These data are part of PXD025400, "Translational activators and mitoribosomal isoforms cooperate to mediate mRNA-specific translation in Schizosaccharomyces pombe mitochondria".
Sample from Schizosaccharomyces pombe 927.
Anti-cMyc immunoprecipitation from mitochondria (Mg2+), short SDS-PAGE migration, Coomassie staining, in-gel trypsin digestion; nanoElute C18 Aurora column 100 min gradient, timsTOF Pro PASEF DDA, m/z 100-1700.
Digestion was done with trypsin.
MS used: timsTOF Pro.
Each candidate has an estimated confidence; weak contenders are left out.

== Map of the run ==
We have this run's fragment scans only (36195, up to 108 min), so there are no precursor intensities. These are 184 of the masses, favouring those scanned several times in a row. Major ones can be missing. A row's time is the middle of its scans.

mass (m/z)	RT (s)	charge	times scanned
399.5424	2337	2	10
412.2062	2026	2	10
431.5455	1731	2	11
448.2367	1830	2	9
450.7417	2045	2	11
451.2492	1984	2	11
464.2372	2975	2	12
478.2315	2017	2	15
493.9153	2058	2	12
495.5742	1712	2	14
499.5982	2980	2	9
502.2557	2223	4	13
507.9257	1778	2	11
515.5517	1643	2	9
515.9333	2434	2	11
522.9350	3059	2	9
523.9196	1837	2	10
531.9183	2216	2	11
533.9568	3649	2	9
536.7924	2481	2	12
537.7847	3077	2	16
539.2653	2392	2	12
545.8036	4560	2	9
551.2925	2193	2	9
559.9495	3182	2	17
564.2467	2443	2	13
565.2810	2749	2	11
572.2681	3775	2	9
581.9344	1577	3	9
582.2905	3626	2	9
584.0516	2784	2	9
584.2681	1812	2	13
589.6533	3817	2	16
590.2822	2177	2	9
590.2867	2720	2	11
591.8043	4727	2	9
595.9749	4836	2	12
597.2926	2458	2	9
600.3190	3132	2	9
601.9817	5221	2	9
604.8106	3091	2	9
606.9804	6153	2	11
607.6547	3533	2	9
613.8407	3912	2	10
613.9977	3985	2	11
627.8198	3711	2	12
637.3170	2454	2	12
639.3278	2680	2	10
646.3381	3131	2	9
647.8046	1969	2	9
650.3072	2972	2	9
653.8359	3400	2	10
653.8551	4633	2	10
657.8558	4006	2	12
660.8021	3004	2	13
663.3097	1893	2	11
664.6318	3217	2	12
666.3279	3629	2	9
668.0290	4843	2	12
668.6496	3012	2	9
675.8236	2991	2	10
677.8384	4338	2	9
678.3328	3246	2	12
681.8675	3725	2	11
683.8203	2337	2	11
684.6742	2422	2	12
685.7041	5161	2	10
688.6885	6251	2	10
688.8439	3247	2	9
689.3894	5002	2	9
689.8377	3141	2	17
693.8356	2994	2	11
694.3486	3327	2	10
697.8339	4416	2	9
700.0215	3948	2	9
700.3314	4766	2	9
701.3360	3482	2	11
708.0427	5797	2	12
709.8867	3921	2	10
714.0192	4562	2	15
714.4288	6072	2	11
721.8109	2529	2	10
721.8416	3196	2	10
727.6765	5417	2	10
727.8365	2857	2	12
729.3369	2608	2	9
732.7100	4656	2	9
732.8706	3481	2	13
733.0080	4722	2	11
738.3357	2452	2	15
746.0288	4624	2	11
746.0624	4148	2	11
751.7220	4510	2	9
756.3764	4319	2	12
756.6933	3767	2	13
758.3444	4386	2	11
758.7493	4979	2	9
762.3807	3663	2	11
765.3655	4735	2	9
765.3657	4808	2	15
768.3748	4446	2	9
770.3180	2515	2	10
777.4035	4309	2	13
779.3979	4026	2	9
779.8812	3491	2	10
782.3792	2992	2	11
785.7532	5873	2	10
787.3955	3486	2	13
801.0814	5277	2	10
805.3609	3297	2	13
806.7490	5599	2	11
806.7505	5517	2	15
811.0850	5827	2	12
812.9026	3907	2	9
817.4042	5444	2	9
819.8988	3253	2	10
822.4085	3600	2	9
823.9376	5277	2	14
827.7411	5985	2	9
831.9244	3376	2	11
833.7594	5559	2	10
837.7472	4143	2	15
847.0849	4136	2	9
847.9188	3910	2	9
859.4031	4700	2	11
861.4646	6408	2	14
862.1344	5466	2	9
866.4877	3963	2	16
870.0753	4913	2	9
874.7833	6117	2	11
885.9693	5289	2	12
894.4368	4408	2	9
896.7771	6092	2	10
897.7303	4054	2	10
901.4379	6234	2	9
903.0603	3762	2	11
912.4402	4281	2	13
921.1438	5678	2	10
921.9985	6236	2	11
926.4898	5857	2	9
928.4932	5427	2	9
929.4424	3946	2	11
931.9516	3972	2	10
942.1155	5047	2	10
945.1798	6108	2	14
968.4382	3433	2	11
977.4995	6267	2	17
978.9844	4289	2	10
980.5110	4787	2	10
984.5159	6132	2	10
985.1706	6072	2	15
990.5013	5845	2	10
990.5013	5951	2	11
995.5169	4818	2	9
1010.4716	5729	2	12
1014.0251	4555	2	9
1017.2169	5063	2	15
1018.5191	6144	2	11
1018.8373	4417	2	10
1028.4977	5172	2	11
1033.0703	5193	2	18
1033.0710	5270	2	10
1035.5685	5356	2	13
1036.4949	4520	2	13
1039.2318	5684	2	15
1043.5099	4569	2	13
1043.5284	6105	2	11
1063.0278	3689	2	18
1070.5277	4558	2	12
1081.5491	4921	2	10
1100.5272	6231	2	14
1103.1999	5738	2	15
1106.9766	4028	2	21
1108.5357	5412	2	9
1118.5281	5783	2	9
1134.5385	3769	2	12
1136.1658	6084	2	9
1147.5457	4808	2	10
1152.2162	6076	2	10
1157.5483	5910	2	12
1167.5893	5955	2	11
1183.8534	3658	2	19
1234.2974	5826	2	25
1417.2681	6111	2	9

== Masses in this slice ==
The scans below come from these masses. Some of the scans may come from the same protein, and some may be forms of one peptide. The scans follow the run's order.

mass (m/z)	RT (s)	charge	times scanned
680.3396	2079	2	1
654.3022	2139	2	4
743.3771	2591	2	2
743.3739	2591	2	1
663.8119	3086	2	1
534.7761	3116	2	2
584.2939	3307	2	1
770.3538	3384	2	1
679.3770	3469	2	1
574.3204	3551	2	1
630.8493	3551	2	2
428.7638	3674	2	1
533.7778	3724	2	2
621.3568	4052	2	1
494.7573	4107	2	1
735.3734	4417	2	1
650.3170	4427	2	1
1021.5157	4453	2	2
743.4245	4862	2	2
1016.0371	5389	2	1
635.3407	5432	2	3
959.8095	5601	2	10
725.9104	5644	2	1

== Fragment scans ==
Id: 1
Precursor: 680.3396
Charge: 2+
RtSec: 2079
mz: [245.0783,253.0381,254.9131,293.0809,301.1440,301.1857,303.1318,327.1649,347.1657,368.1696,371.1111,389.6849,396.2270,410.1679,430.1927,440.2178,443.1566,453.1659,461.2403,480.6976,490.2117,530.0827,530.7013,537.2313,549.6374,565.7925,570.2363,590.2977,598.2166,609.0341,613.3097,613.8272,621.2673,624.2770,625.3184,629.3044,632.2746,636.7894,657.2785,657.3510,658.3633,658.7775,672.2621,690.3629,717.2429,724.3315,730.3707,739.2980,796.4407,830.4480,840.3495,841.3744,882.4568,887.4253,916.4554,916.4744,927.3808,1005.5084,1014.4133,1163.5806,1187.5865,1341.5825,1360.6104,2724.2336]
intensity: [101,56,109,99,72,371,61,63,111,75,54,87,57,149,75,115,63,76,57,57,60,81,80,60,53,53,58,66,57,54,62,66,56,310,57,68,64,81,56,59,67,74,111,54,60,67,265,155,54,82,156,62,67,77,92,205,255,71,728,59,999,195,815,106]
Proposed sequence: TAPSSSVVSNEPGK
Confidence in the match: 70%
Protein: Meiotically up-regulated gene 87 protein (mug87, O94418), if the peptide is right
Fragment ions:
mz,ion
301.1857,y3
430.1927,internal VSNE
730.3707,y7
916.4744,y9
1187.5865,y12
Likely also present: GSSLSSTDYNGDR/2 at m/z 679.79, with y3 347.1657, y5 624.2770, y6 739.2980, y7 840.3495, y8 927.3808, y9 1014.4133

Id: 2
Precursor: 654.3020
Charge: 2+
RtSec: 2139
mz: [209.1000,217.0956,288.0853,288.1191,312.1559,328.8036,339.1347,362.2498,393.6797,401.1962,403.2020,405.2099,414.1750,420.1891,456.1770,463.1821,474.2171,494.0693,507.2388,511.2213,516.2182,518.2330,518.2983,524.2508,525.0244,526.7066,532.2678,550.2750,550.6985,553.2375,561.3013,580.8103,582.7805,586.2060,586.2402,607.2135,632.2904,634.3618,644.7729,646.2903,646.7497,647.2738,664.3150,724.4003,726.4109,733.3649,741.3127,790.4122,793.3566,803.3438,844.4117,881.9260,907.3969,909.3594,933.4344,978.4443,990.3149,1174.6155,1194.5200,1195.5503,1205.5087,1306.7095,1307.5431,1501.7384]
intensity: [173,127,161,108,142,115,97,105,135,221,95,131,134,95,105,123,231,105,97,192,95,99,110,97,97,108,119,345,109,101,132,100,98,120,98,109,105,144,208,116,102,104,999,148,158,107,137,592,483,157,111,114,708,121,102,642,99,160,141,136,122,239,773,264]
Proposed sequence: LSEANENFNNR
Confidence in the match: 99%
Protein: Uncharacterized protein C713.09 (SPBC713.09, Q9C1W6)
Fragment ions:
mz,ion
288.1191,internal SEA
312.1559,b3-H2O
401.1962,b4
403.2020,y3
550.2750,y4
664.3150,y5
741.3127,b7-NH3
793.3566,y6
907.3969,y7
978.4443,y8
1194.5200,y10

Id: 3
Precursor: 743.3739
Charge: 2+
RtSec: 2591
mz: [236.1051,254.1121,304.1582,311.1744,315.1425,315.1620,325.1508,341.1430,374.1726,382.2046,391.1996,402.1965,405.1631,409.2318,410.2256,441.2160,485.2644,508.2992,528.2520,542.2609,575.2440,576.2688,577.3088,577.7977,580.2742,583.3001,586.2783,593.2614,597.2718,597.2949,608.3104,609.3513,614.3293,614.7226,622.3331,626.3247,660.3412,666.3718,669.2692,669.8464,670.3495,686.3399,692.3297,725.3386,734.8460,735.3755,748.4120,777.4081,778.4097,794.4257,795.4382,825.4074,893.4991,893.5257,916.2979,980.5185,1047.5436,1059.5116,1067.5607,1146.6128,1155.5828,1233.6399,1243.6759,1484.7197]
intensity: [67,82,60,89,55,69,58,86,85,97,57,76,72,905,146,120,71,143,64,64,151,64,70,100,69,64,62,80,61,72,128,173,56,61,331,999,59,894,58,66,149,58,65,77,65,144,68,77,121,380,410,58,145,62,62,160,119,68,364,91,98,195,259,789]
Proposed sequence: FSPSSSVQGTVPHR
Confidence in the match: 99%
Protein: Mitochondrial glycine transporter (SPAC823.10c, Q9P6N6)
Fragment ions:
mz,ion
402.1965,internal SSVQ
409.2318,y3
508.2992,y4
575.2440,b6-H2O
577.7977,y11^2+
593.2614,b6
609.3513,y5
626.3247,y12^2+
666.3718,y6
669.8464,y13^2+
692.3297,b7
777.4081,y7-NH3
794.4257,y7
893.4991,y8
980.5185,y9
1059.5116,b11-H2O
1067.5607,y10
1233.6399,y12-H2O

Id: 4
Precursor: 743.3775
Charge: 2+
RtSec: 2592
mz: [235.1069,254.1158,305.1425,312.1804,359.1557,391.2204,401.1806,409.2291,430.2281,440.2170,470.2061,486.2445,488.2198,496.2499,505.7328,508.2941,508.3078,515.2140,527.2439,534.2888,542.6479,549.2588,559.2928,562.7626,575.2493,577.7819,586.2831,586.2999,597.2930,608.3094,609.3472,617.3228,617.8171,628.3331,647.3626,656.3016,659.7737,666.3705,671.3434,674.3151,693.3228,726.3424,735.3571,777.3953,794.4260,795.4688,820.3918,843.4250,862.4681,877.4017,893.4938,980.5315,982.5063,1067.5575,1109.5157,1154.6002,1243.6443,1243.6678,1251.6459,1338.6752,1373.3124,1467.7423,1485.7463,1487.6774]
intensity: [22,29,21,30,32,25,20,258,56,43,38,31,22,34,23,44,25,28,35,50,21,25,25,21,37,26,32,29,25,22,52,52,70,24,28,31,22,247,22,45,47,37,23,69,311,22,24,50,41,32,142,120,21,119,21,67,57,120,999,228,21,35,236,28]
Same precursor as scan 3 and at about the same time. The peaks in common include scan 3's y3, y4, y5, y6, y7, y8, y9 and y10.
Proposed sequence: FSPSSSVQGTVPHR
Confidence in the match: 99%
Protein: Mitochondrial glycine transporter (SPAC823.10c, Q9P6N6)
Fragment ions:
mz,ion
235.1069,b2
312.1804,y2
359.1557,internal SPSS
391.2204,y3-H2O
401.1806,b4-H2O
409.2291,y3
488.2198,b5-H2O
508.2941,y4
534.2888,y10^2+
575.2493,b6-H2O
586.2831,internal PSSSVQ
609.3472,y5
617.3228,y12-H2O^2+
617.8171,y12-NH3^2+
666.3705,y6
674.3151,b7-H2O
777.3953,y7-NH3
794.4260,y7
820.3918,b8
877.4017,b9
893.4938,y8
980.5315,y9
1067.5575,y10
1154.6002,y11
1251.6459,y12
1338.6752,y13
1485.7463,prec

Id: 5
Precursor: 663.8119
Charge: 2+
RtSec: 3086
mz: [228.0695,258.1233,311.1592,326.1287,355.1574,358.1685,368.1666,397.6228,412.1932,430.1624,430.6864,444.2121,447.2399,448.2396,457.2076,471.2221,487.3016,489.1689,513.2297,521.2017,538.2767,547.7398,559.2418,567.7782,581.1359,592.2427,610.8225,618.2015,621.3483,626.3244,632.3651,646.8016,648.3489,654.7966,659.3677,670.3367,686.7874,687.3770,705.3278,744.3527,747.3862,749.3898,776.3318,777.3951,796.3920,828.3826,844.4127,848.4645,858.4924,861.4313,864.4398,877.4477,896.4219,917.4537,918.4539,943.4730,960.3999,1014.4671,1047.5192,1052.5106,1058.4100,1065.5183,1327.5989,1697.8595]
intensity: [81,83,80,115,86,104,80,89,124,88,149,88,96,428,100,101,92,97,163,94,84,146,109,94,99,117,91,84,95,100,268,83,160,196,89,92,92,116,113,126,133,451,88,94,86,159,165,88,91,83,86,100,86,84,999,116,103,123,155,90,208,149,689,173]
Proposed sequence: SSSFGNDAISVDK
Confidence in the match: 99%
Protein: Meiotically up-regulated gene 87 protein (mug87, O94418)
Fragment ions:
mz,ion
448.2396,y4
567.7782,y11-H2O^2+
632.3651,y6
747.3862,y7
844.4127,y8-NH3
861.4313,y8
918.4539,y9
1047.5192,y10-H2O
1065.5183,y10

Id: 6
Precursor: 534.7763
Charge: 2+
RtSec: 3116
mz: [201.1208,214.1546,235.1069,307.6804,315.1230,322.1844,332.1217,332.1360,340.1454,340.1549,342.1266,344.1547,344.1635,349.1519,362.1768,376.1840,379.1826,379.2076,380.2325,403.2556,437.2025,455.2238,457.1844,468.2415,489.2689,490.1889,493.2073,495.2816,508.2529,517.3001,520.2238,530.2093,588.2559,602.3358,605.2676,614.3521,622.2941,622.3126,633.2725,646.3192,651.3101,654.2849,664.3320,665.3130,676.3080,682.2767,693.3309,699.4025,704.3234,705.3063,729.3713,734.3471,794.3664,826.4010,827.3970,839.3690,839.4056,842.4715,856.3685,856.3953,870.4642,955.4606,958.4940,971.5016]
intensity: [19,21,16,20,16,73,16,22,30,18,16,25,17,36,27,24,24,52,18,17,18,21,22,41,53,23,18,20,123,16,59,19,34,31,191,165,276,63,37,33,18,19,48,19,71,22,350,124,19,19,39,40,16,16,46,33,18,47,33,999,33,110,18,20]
Proposed sequence: LVYANEGFR
Confidence in the match: 99%
Protein: Mitochondrial glycine transporter (SPAC823.10c, Q9P6N6)
Fragment ions:
mz,ion
235.1069,internal YA
322.1844,y2
349.1519,internal YAN
362.1768,y3-NH3
379.2076,y3
508.2529,y4
605.2676,y5-NH3
622.2941,y5
676.3080,y6-NH3
693.3309,y6
839.3690,y7-NH3
856.3953,y7
955.4606,y8

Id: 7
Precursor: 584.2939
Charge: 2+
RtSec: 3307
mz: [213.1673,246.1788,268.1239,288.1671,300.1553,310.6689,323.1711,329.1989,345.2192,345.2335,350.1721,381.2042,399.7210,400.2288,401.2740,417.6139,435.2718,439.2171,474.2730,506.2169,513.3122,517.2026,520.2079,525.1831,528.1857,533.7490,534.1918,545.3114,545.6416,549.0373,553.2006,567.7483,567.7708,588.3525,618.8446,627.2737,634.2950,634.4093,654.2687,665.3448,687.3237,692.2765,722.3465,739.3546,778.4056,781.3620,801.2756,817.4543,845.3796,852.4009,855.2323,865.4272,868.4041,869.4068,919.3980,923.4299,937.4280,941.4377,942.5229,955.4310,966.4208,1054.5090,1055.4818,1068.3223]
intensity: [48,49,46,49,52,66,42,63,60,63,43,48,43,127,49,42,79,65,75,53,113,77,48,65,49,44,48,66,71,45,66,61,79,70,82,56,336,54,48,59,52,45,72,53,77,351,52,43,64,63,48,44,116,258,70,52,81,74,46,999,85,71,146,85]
Proposed sequence: LVSSFC[Carbamidomethyl]EVAR
Confidence in the match: 99%
Protein: Meiotically up-regulated gene 87 protein (mug87, O94418)
Fragment ions:
mz,ion
300.1553,internal EVA
345.2192,y3
474.2730,y4
634.2950,y5
781.3620,y6
868.4041,y7
937.4280,y8-H2O
955.4310,y8
1054.5090,y9

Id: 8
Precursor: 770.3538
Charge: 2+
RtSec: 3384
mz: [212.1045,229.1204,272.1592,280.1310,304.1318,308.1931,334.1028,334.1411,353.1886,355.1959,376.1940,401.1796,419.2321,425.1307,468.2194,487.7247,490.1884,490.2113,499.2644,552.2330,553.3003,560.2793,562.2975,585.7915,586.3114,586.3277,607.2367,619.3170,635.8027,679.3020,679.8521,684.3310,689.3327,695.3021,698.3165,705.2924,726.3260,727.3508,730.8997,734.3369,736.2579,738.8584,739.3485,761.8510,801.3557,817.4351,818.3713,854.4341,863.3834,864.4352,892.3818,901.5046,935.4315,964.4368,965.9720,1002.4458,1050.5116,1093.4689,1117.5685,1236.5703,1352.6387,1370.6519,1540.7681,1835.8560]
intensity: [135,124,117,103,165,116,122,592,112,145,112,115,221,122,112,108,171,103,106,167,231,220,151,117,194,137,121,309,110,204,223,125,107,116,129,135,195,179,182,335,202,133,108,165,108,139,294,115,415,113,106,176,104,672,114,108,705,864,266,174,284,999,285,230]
Proposed sequence: AFDIETEDGSVNSR
Confidence in the match: 99%
Protein: Meiotically up-regulated gene 87 protein (mug87, O94418)
Fragment ions:
mz,ion
334.1411,b3
376.1940,y3
562.2975,y5
619.3170,y6
726.3260,y13-NH3^2+
734.3369,y7
761.8510,prec-NH3^2+
863.3834,y8
964.4368,y9
1093.4689,y10

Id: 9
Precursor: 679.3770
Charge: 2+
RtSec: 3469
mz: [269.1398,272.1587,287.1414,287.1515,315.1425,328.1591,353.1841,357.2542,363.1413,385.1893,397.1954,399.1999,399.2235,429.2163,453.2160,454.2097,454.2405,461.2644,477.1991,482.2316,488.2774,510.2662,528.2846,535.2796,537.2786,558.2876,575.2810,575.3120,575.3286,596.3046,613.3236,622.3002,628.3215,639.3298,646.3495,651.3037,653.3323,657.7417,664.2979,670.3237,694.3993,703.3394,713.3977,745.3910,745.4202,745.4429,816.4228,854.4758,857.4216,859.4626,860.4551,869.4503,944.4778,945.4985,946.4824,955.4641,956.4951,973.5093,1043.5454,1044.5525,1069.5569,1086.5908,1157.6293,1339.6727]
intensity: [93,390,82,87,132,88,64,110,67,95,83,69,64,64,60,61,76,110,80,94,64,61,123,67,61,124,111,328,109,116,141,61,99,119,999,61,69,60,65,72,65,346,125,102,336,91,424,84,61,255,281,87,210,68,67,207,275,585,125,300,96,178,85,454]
Proposed sequence: SLAINNVANNSLK
Confidence in the match: 99%
Protein: Uncharacterized mitochondrial carrier PB17E12.12c (SPAPB17E12.12c, Q8TFH2)
Fragment ions:
mz,ion
272.1587,b3
328.1591,internal NNV
399.1999,internal NNVA
461.2644,y4
535.2796,y10-NH3^2+
558.2876,y5-NH3
575.3120,y5
596.3046,b6-NH3
613.3236,b6
646.3495,y6
694.3993,b7-H2O
745.4202,y7
859.4626,y8
956.4951,y9-NH3
973.5093,y9
1069.5569,y10-NH3
1086.5908,y10
1157.6293,y11

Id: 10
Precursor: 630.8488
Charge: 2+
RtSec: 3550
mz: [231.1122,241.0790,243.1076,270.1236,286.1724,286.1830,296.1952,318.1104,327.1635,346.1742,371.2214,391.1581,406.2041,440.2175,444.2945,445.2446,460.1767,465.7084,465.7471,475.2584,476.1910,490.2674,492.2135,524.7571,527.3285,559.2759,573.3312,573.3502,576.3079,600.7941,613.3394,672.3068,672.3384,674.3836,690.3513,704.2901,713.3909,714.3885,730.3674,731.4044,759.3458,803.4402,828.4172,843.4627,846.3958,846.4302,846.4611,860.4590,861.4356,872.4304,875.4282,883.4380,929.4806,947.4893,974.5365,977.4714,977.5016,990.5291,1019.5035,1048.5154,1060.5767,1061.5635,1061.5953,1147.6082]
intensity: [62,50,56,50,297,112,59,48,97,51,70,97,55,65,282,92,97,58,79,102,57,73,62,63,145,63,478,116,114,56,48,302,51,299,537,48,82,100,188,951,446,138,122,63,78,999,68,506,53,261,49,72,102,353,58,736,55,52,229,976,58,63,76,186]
Proposed sequence: ISISGLNTSNVR
Confidence in the match: 99%
Protein: Aspartate aminotransferase, mitochondrial (SPBC725.01, O94320)
Fragment ions:
mz,ion
296.1952,b3-H2O
475.2584,y4
559.2759,y5-NH3
576.3079,y5
672.3384,y6-H2O
690.3513,y6
803.4402,y7
860.4590,y8
929.4806,y9-H2O
947.4893,y9
1060.5767,y10
1147.6082,y11
Likely also present: DQFISYYGNR/2 at m/z 631.79, with b3 391.1581, y5 672.3068, y6 759.3458, y7 872.4304

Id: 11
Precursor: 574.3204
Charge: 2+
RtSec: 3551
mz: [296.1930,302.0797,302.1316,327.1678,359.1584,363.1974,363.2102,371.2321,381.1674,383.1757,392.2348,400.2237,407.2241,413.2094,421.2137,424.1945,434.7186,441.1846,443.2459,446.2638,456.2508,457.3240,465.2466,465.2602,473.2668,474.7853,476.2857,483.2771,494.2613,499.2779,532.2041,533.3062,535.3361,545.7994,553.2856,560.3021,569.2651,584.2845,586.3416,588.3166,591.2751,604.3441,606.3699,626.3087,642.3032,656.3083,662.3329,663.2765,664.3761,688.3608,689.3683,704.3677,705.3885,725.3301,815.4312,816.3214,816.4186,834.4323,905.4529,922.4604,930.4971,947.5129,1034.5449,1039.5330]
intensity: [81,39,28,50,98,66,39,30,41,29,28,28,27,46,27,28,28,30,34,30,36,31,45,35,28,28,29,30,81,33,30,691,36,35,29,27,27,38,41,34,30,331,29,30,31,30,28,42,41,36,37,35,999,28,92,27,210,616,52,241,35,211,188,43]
Proposed sequence: LSIETAGLTSR
Confidence in the match: 99%
Protein: Uncharacterized mitochondrial carrier PB17E12.12c (SPAPB17E12.12c, Q8TFH2)
Fragment ions:
mz,ion
296.1930,b3-H2O
359.1584,internal ETAG
363.1974,y3
443.2459,b4
465.2602,y9-H2O^2+
476.2857,y4
533.3062,y5
586.3416,y6-H2O
604.3441,y6
688.3608,y7-NH3
705.3885,y7
816.4186,y8-H2O
834.4323,y8
930.4971,y9-NH3
947.5129,y9
1034.5449,y10

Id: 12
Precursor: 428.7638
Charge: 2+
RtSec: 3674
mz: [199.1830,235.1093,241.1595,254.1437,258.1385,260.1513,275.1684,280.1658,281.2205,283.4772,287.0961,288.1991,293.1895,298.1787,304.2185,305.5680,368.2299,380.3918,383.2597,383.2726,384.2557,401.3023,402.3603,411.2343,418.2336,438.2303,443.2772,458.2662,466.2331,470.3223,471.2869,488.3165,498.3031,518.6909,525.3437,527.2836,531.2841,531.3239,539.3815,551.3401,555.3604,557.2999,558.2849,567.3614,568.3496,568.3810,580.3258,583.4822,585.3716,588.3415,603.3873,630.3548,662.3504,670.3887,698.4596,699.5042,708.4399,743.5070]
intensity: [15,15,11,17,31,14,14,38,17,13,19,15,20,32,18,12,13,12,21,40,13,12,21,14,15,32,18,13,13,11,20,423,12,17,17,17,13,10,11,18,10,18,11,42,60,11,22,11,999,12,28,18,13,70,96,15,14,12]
Proposed sequence: GTLPSILR
Confidence in the match: 98%
Protein: Mitochondrial glycine transporter (SPAC823.10c, Q9P6N6)
Fragment ions:
mz,ion
280.1658,internal LPS-H2O
288.1991,y2
293.1895,y5^2+
298.1787,internal LPS
384.2557,y3-NH3
438.2303,b5-H2O
471.2869,y4-NH3
488.3165,y4
567.3614,y5-H2O
568.3496,y5-NH3
585.3716,y5
698.4596,y6

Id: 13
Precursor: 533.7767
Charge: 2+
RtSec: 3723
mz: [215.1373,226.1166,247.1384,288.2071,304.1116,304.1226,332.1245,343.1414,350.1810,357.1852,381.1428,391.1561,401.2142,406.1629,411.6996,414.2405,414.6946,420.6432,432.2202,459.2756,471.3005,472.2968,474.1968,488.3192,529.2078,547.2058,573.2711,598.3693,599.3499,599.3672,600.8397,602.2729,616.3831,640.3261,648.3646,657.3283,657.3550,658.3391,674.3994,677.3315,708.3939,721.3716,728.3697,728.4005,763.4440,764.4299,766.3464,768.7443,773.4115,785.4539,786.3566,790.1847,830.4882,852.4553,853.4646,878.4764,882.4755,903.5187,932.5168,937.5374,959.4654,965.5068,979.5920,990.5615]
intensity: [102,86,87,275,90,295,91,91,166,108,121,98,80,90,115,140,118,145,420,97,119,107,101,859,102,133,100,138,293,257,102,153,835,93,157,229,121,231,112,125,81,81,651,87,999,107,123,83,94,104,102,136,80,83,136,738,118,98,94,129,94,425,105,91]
Proposed sequence: TSDFQSILR
Confidence in the match: 99%
Protein: Pentatricopeptide repeat-containing protein 6, mitochondrial (ppr6, Q9USP3)
Fragment ions:
mz,ion
288.2071,y2
304.1116,b3
471.3005,y4-NH3
488.3192,y4
598.3693,y5-H2O
599.3499,y5-NH3
616.3831,y5
763.4440,y6
878.4764,y7
965.5068,y8

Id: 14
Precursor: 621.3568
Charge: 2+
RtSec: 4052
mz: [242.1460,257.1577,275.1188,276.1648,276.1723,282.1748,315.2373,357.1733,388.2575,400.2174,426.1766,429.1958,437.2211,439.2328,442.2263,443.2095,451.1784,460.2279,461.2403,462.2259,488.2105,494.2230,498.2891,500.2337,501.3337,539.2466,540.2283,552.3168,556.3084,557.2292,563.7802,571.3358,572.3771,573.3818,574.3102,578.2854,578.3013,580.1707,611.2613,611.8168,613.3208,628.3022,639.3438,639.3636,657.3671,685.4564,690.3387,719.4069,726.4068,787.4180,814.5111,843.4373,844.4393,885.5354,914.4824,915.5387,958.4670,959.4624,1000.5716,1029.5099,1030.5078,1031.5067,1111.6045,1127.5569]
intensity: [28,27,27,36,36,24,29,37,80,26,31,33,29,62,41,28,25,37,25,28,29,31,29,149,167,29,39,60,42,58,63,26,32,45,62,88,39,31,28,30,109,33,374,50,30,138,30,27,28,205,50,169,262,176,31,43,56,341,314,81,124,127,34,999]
Proposed sequence: IQDAELAILQK
Confidence in the match: 99%
Protein: 26S proteasome regulatory subunit 8 homolog (let1, P41836)
Fragment ions:
mz,ion
242.1460,b2
257.1577,y2-H2O
357.1733,b3
388.2575,y3
429.1958,internal DAEL
501.3337,y4
539.2466,b5-H2O
540.2283,b5-NH3
556.3084,y10-NH3^2+
572.3771,y5
685.4564,y6
814.5111,y7
885.5354,y8
1000.5716,y9
1111.6045,y10-NH3

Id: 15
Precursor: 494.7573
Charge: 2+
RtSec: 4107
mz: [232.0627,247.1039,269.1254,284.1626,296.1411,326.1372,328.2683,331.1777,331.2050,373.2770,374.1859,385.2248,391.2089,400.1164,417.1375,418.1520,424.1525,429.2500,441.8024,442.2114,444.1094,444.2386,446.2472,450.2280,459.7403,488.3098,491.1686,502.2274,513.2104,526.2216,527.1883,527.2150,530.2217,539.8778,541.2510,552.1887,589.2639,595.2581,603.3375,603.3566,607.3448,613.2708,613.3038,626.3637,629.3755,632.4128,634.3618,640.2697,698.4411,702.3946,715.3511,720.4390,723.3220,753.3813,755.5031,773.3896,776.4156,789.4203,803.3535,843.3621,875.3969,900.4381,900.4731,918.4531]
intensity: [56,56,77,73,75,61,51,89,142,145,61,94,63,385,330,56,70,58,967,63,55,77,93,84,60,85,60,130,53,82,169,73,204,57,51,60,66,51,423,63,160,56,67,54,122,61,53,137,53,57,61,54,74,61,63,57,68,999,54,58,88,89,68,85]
Proposed sequence: AQWDDILK
Confidence in the match: 98%
Protein: Aspartate aminotransferase, mitochondrial (SPBC725.01, O94320)
Fragment ions:
mz,ion
373.2770,y3
417.1375,internal WDD
450.2280,y7-H2O^2+
488.3098,y4
530.2217,internal WDDI
603.3375,y5
789.4203,y6
900.4381,y7-NH3

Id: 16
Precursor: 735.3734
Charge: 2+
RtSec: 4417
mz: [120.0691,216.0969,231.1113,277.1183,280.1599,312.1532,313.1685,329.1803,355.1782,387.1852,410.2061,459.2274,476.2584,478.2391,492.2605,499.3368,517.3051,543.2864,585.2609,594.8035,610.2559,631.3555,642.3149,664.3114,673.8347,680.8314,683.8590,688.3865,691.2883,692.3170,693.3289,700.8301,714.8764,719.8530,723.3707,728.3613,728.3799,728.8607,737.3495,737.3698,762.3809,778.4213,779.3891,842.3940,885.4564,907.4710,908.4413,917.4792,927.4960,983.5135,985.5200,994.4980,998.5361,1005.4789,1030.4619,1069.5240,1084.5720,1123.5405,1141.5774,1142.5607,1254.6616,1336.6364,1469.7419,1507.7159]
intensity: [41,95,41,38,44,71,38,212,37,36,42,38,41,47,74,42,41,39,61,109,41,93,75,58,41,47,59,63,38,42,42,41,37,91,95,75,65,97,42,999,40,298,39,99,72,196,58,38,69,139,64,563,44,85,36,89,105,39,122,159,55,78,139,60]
Proposed sequence: SQLFSEFNQTIR
Confidence in the match: 99%
Protein: Meiotically up-regulated gene 87 protein (mug87, O94418)
Fragment ions:
mz,ion
216.0969,b2
312.1532,b3-NH3
329.1803,b3
459.2274,b4-NH3
476.2584,b4
517.3051,y4
631.3555,y5
692.3170,b6
778.4213,y6
907.4710,y7
994.4980,y8
1123.5405,y9-H2O
1141.5774,y9
1254.6616,y10
1469.7419,prec

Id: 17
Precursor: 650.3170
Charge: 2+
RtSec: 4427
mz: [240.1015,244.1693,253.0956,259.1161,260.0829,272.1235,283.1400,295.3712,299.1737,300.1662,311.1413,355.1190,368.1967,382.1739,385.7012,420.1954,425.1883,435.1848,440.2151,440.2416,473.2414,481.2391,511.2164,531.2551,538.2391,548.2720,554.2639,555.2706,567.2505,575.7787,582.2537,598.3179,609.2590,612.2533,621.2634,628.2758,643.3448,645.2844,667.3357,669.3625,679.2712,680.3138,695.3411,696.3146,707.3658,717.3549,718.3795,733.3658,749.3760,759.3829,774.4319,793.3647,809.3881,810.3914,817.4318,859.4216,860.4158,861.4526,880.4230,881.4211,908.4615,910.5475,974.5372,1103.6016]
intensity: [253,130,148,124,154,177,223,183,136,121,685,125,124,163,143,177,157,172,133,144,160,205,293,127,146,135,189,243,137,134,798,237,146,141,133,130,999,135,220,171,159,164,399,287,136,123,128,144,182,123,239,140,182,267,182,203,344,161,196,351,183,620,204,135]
Proposed sequence: YFAEAINAVTSN
Confidence in the match: 99%
Protein: Aspartate aminotransferase, mitochondrial (SPBC725.01, O94320)
Fragment ions:
mz,ion
272.1235,internal AEA
283.1400,a2
299.1737,internal AIN
311.1413,b2
382.1739,b3
473.2414,y5-H2O
511.2164,b4
554.2639,a5
582.2537,b5
695.3411,b6
718.3795,y7
809.3881,b7
880.4230,b8

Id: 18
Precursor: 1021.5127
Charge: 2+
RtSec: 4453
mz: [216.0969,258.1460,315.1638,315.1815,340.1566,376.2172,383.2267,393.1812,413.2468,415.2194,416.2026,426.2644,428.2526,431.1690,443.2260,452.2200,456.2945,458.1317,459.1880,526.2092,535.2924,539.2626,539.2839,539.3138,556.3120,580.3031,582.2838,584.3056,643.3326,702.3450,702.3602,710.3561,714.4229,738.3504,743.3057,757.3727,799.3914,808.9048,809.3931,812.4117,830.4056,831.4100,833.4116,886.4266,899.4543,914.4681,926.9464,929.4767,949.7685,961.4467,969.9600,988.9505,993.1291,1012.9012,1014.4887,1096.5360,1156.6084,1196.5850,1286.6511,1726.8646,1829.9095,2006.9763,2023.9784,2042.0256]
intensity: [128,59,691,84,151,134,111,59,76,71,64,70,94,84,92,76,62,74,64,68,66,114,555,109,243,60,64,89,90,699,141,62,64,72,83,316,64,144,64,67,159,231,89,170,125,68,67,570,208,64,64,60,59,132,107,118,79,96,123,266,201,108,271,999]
Proposed sequence: TNVLQSNENIVQYYTQK
Confidence in the match: 99%
Protein: 26S proteasome regulatory subunit 8 homolog (let1, P41836)
Fragment ions:
mz,ion
216.0969,b2
258.1460,y2-NH3
315.1638,b3
376.2172,y3
428.2526,b4
443.2260,internal LQSN
539.2839,y4
556.3120,b5
643.3326,b6
702.3450,y5
757.3727,b7
799.3914,y13-NH3^2+
830.4056,y6
886.4266,b8
929.4767,y7
1096.5360,b10-NH3
1156.6084,y9
2042.0256,prec

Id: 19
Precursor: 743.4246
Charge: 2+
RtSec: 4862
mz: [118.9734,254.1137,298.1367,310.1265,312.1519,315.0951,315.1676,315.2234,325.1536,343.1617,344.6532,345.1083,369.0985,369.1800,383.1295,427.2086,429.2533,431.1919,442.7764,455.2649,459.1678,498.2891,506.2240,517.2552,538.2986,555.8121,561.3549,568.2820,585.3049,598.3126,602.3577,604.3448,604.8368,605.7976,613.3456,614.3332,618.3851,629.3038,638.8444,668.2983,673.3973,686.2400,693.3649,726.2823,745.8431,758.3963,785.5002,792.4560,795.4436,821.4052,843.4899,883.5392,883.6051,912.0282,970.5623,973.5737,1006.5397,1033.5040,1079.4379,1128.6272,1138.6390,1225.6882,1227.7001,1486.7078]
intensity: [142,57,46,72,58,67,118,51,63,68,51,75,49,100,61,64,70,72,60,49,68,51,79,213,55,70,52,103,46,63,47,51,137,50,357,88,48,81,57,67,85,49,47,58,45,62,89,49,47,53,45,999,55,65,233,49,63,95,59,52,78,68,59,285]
Proposed sequence: FIPSASPIASNLLR
Confidence in the match: 90%
Protein: Pentatricopeptide repeat-containing protein 6, mitochondrial (ppr6, Q9USP3)
Fragment ions:
mz,ion
315.1676,internal SNL
343.1617,internal PSAS
555.8121,y11-H2O^2+
585.3049,b6-H2O
602.3577,y5
604.3448,y12-H2O^2+
604.8368,y12-NH3^2+
613.3456,y12^2+
673.3973,y6
795.4436,b8-H2O
883.5392,y8
970.5623,y9
1128.6272,y11
1225.6882,y12

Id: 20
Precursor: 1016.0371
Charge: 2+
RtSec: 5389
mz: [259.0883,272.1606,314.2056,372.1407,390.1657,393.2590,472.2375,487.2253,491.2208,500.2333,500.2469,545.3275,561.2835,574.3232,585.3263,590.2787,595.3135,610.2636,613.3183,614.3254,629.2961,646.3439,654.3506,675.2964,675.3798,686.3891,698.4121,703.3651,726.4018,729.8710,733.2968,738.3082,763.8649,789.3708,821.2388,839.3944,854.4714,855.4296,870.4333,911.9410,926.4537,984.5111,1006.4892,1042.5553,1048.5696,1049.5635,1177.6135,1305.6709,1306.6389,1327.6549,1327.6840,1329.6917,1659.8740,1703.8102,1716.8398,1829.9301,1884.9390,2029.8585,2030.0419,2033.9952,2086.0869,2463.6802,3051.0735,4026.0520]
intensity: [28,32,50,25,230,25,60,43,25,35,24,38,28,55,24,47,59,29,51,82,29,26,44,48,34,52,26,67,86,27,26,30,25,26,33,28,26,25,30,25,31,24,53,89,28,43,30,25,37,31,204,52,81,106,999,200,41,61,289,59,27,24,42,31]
Proposed sequence: EEIQLLQEPGSYVGEVIK
Confidence in the match: 90%
Protein: 26S proteasome regulatory subunit 8 homolog (let1, P41836)
Fragment ions:
mz,ion
259.0883,b2
472.2375,a4
500.2333,b4
545.3275,y5
585.3263,a5
595.3135,b5-H2O
613.3183,b5
698.4121,a6
726.4018,b6
854.4714,b7
1048.5696,y10
1177.6135,y11
1305.6709,y12
1659.8740,y15
1884.9390,b17

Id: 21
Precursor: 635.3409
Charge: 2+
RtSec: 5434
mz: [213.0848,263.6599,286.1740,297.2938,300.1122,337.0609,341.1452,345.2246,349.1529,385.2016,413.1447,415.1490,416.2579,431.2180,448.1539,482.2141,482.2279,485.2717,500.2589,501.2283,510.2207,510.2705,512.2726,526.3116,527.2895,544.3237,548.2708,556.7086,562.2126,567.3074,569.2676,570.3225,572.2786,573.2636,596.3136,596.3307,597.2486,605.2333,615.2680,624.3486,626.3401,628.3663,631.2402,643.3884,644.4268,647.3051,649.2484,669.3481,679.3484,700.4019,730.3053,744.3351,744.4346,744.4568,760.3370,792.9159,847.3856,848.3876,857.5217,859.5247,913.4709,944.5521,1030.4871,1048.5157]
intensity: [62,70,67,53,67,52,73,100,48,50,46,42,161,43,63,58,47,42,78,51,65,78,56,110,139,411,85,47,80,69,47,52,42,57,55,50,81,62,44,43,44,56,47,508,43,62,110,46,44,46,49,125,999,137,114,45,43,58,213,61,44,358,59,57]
Proposed sequence: unidentified

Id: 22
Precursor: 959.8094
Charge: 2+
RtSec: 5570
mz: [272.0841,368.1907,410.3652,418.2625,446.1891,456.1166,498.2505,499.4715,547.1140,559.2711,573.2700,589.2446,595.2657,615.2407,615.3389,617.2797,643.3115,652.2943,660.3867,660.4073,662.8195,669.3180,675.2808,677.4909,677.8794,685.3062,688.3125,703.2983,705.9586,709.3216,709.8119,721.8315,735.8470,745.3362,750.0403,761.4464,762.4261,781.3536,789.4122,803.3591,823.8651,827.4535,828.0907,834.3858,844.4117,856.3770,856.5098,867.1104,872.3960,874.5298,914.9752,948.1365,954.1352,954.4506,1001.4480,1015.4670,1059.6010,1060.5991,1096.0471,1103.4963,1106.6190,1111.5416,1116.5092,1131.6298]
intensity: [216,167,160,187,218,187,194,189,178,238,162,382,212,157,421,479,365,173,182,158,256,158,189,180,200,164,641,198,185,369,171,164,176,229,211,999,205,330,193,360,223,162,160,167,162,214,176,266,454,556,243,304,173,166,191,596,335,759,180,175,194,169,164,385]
Proposed sequence: none found

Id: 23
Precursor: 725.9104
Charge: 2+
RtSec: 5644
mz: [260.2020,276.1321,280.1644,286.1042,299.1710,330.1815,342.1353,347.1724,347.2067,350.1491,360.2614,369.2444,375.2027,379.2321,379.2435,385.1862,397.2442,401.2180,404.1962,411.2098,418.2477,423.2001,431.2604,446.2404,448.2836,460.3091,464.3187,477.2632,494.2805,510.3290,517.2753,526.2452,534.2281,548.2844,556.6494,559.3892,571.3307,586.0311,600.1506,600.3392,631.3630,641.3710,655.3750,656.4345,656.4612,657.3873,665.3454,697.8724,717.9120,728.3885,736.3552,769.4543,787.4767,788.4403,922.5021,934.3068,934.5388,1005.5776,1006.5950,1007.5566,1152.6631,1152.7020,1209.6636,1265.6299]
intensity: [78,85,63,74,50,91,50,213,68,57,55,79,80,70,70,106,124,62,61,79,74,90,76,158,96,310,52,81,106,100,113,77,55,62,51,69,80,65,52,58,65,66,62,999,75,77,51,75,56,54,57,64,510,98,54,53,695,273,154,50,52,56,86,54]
Proposed sequence: AAVGFAFMPVTVIK
Confidence in the match: 99%
Protein: Mitochondrial glycine transporter (SPAC823.10c, Q9P6N6)
Fragment ions:
mz,ion
260.2020,y2
276.1321,internal GFA
299.1710,b4
375.2027,internal AVGF
397.2442,internal PVTV
418.2477,a5
423.2001,internal GFAF
446.2404,b5
460.3091,y4
494.2805,y9-H2O^2+
510.3290,internal PVTVI
517.2753,b6
559.3892,y5
656.4345,y6
769.4543,y7-H2O
787.4767,y7
934.5388,y8
1005.5776,y9
1152.6631,y10
1209.6636,y11

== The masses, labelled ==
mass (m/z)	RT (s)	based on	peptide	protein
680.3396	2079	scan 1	TAPSSSVVSNEPGK (uncertain)	mug87, if the peptide is right
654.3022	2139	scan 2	LSEANENFNNR	SPBC713.09
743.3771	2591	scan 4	FSPSSSVQGTVPHR	SPAC823.10c
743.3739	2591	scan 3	FSPSSSVQGTVPHR	SPAC823.10c
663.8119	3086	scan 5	SSSFGNDAISVDK	mug87
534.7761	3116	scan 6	LVYANEGFR	SPAC823.10c
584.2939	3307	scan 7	LVSSFC[Carbamidomethyl]EVAR	mug87
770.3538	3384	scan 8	AFDIETEDGSVNSR	mug87
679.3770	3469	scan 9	SLAINNVANNSLK	SPAPB17E12.12c
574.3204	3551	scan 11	LSIETAGLTSR	SPAPB17E12.12c
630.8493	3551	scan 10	ISISGLNTSNVR	SPBC725.01
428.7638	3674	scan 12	GTLPSILR	SPAC823.10c
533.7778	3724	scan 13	TSDFQSILR	ppr6
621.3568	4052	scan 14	IQDAELAILQK	let1
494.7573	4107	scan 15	AQWDDILK	SPBC725.01
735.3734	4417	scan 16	SQLFSEFNQTIR	mug87
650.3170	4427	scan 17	YFAEAINAVTSN	SPBC725.01
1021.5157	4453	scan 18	TNVLQSNENIVQYYTQK	let1
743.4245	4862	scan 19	FIPSASPIASNLLR	ppr6
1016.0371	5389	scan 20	EEIQLLQEPGSYVGEVIK	let1
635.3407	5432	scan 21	unlabelled	-
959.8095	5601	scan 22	unlabelled	-
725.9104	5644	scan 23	AAVGFAFMPVTVIK	SPAC823.10c

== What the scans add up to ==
- Scans 3, 4, 6, 12 and 23: 4 peptides of Mitochondrial glycine transporter (SPAC823.10c, Q9P6N6). These scans cover residues 70-77, 118-131, 196-209 and 254-262 of its 296 residues.
- Scans 5, 7, 8 and 16: 4 peptides of Meiotically up-regulated gene 87 protein (mug87, O94418). These scans cover residues 193-202, 242-255, 381-392 and 801-813 of its 851 residues. Scan 1 may belong here too.
- Scans 9 and 11: 2 peptides of Uncharacterized mitochondrial carrier PB17E12.12c (SPAPB17E12.12c, Q8TFH2). These scans cover residues 143-166 of its 317 residues.
- Scans 10, 15 and 17: 3 peptides of Aspartate aminotransferase, mitochondrial (SPBC725.01, O94320). These scans cover residues 229-236 and 414-437 of its 437 residues.
- Scans 13 and 19: 2 peptides of Pentatricopeptide repeat-containing protein 6, mitochondrial (ppr6, Q9USP3). These scans cover residues 43-56 and 84-92 of its 443 residues.
- Scans 14, 18 and 20: 3 peptides of 26S proteasome regulatory subunit 8 homolog (let1, P41836). These scans cover residues 7-34 and 57-74 of its 403 residues.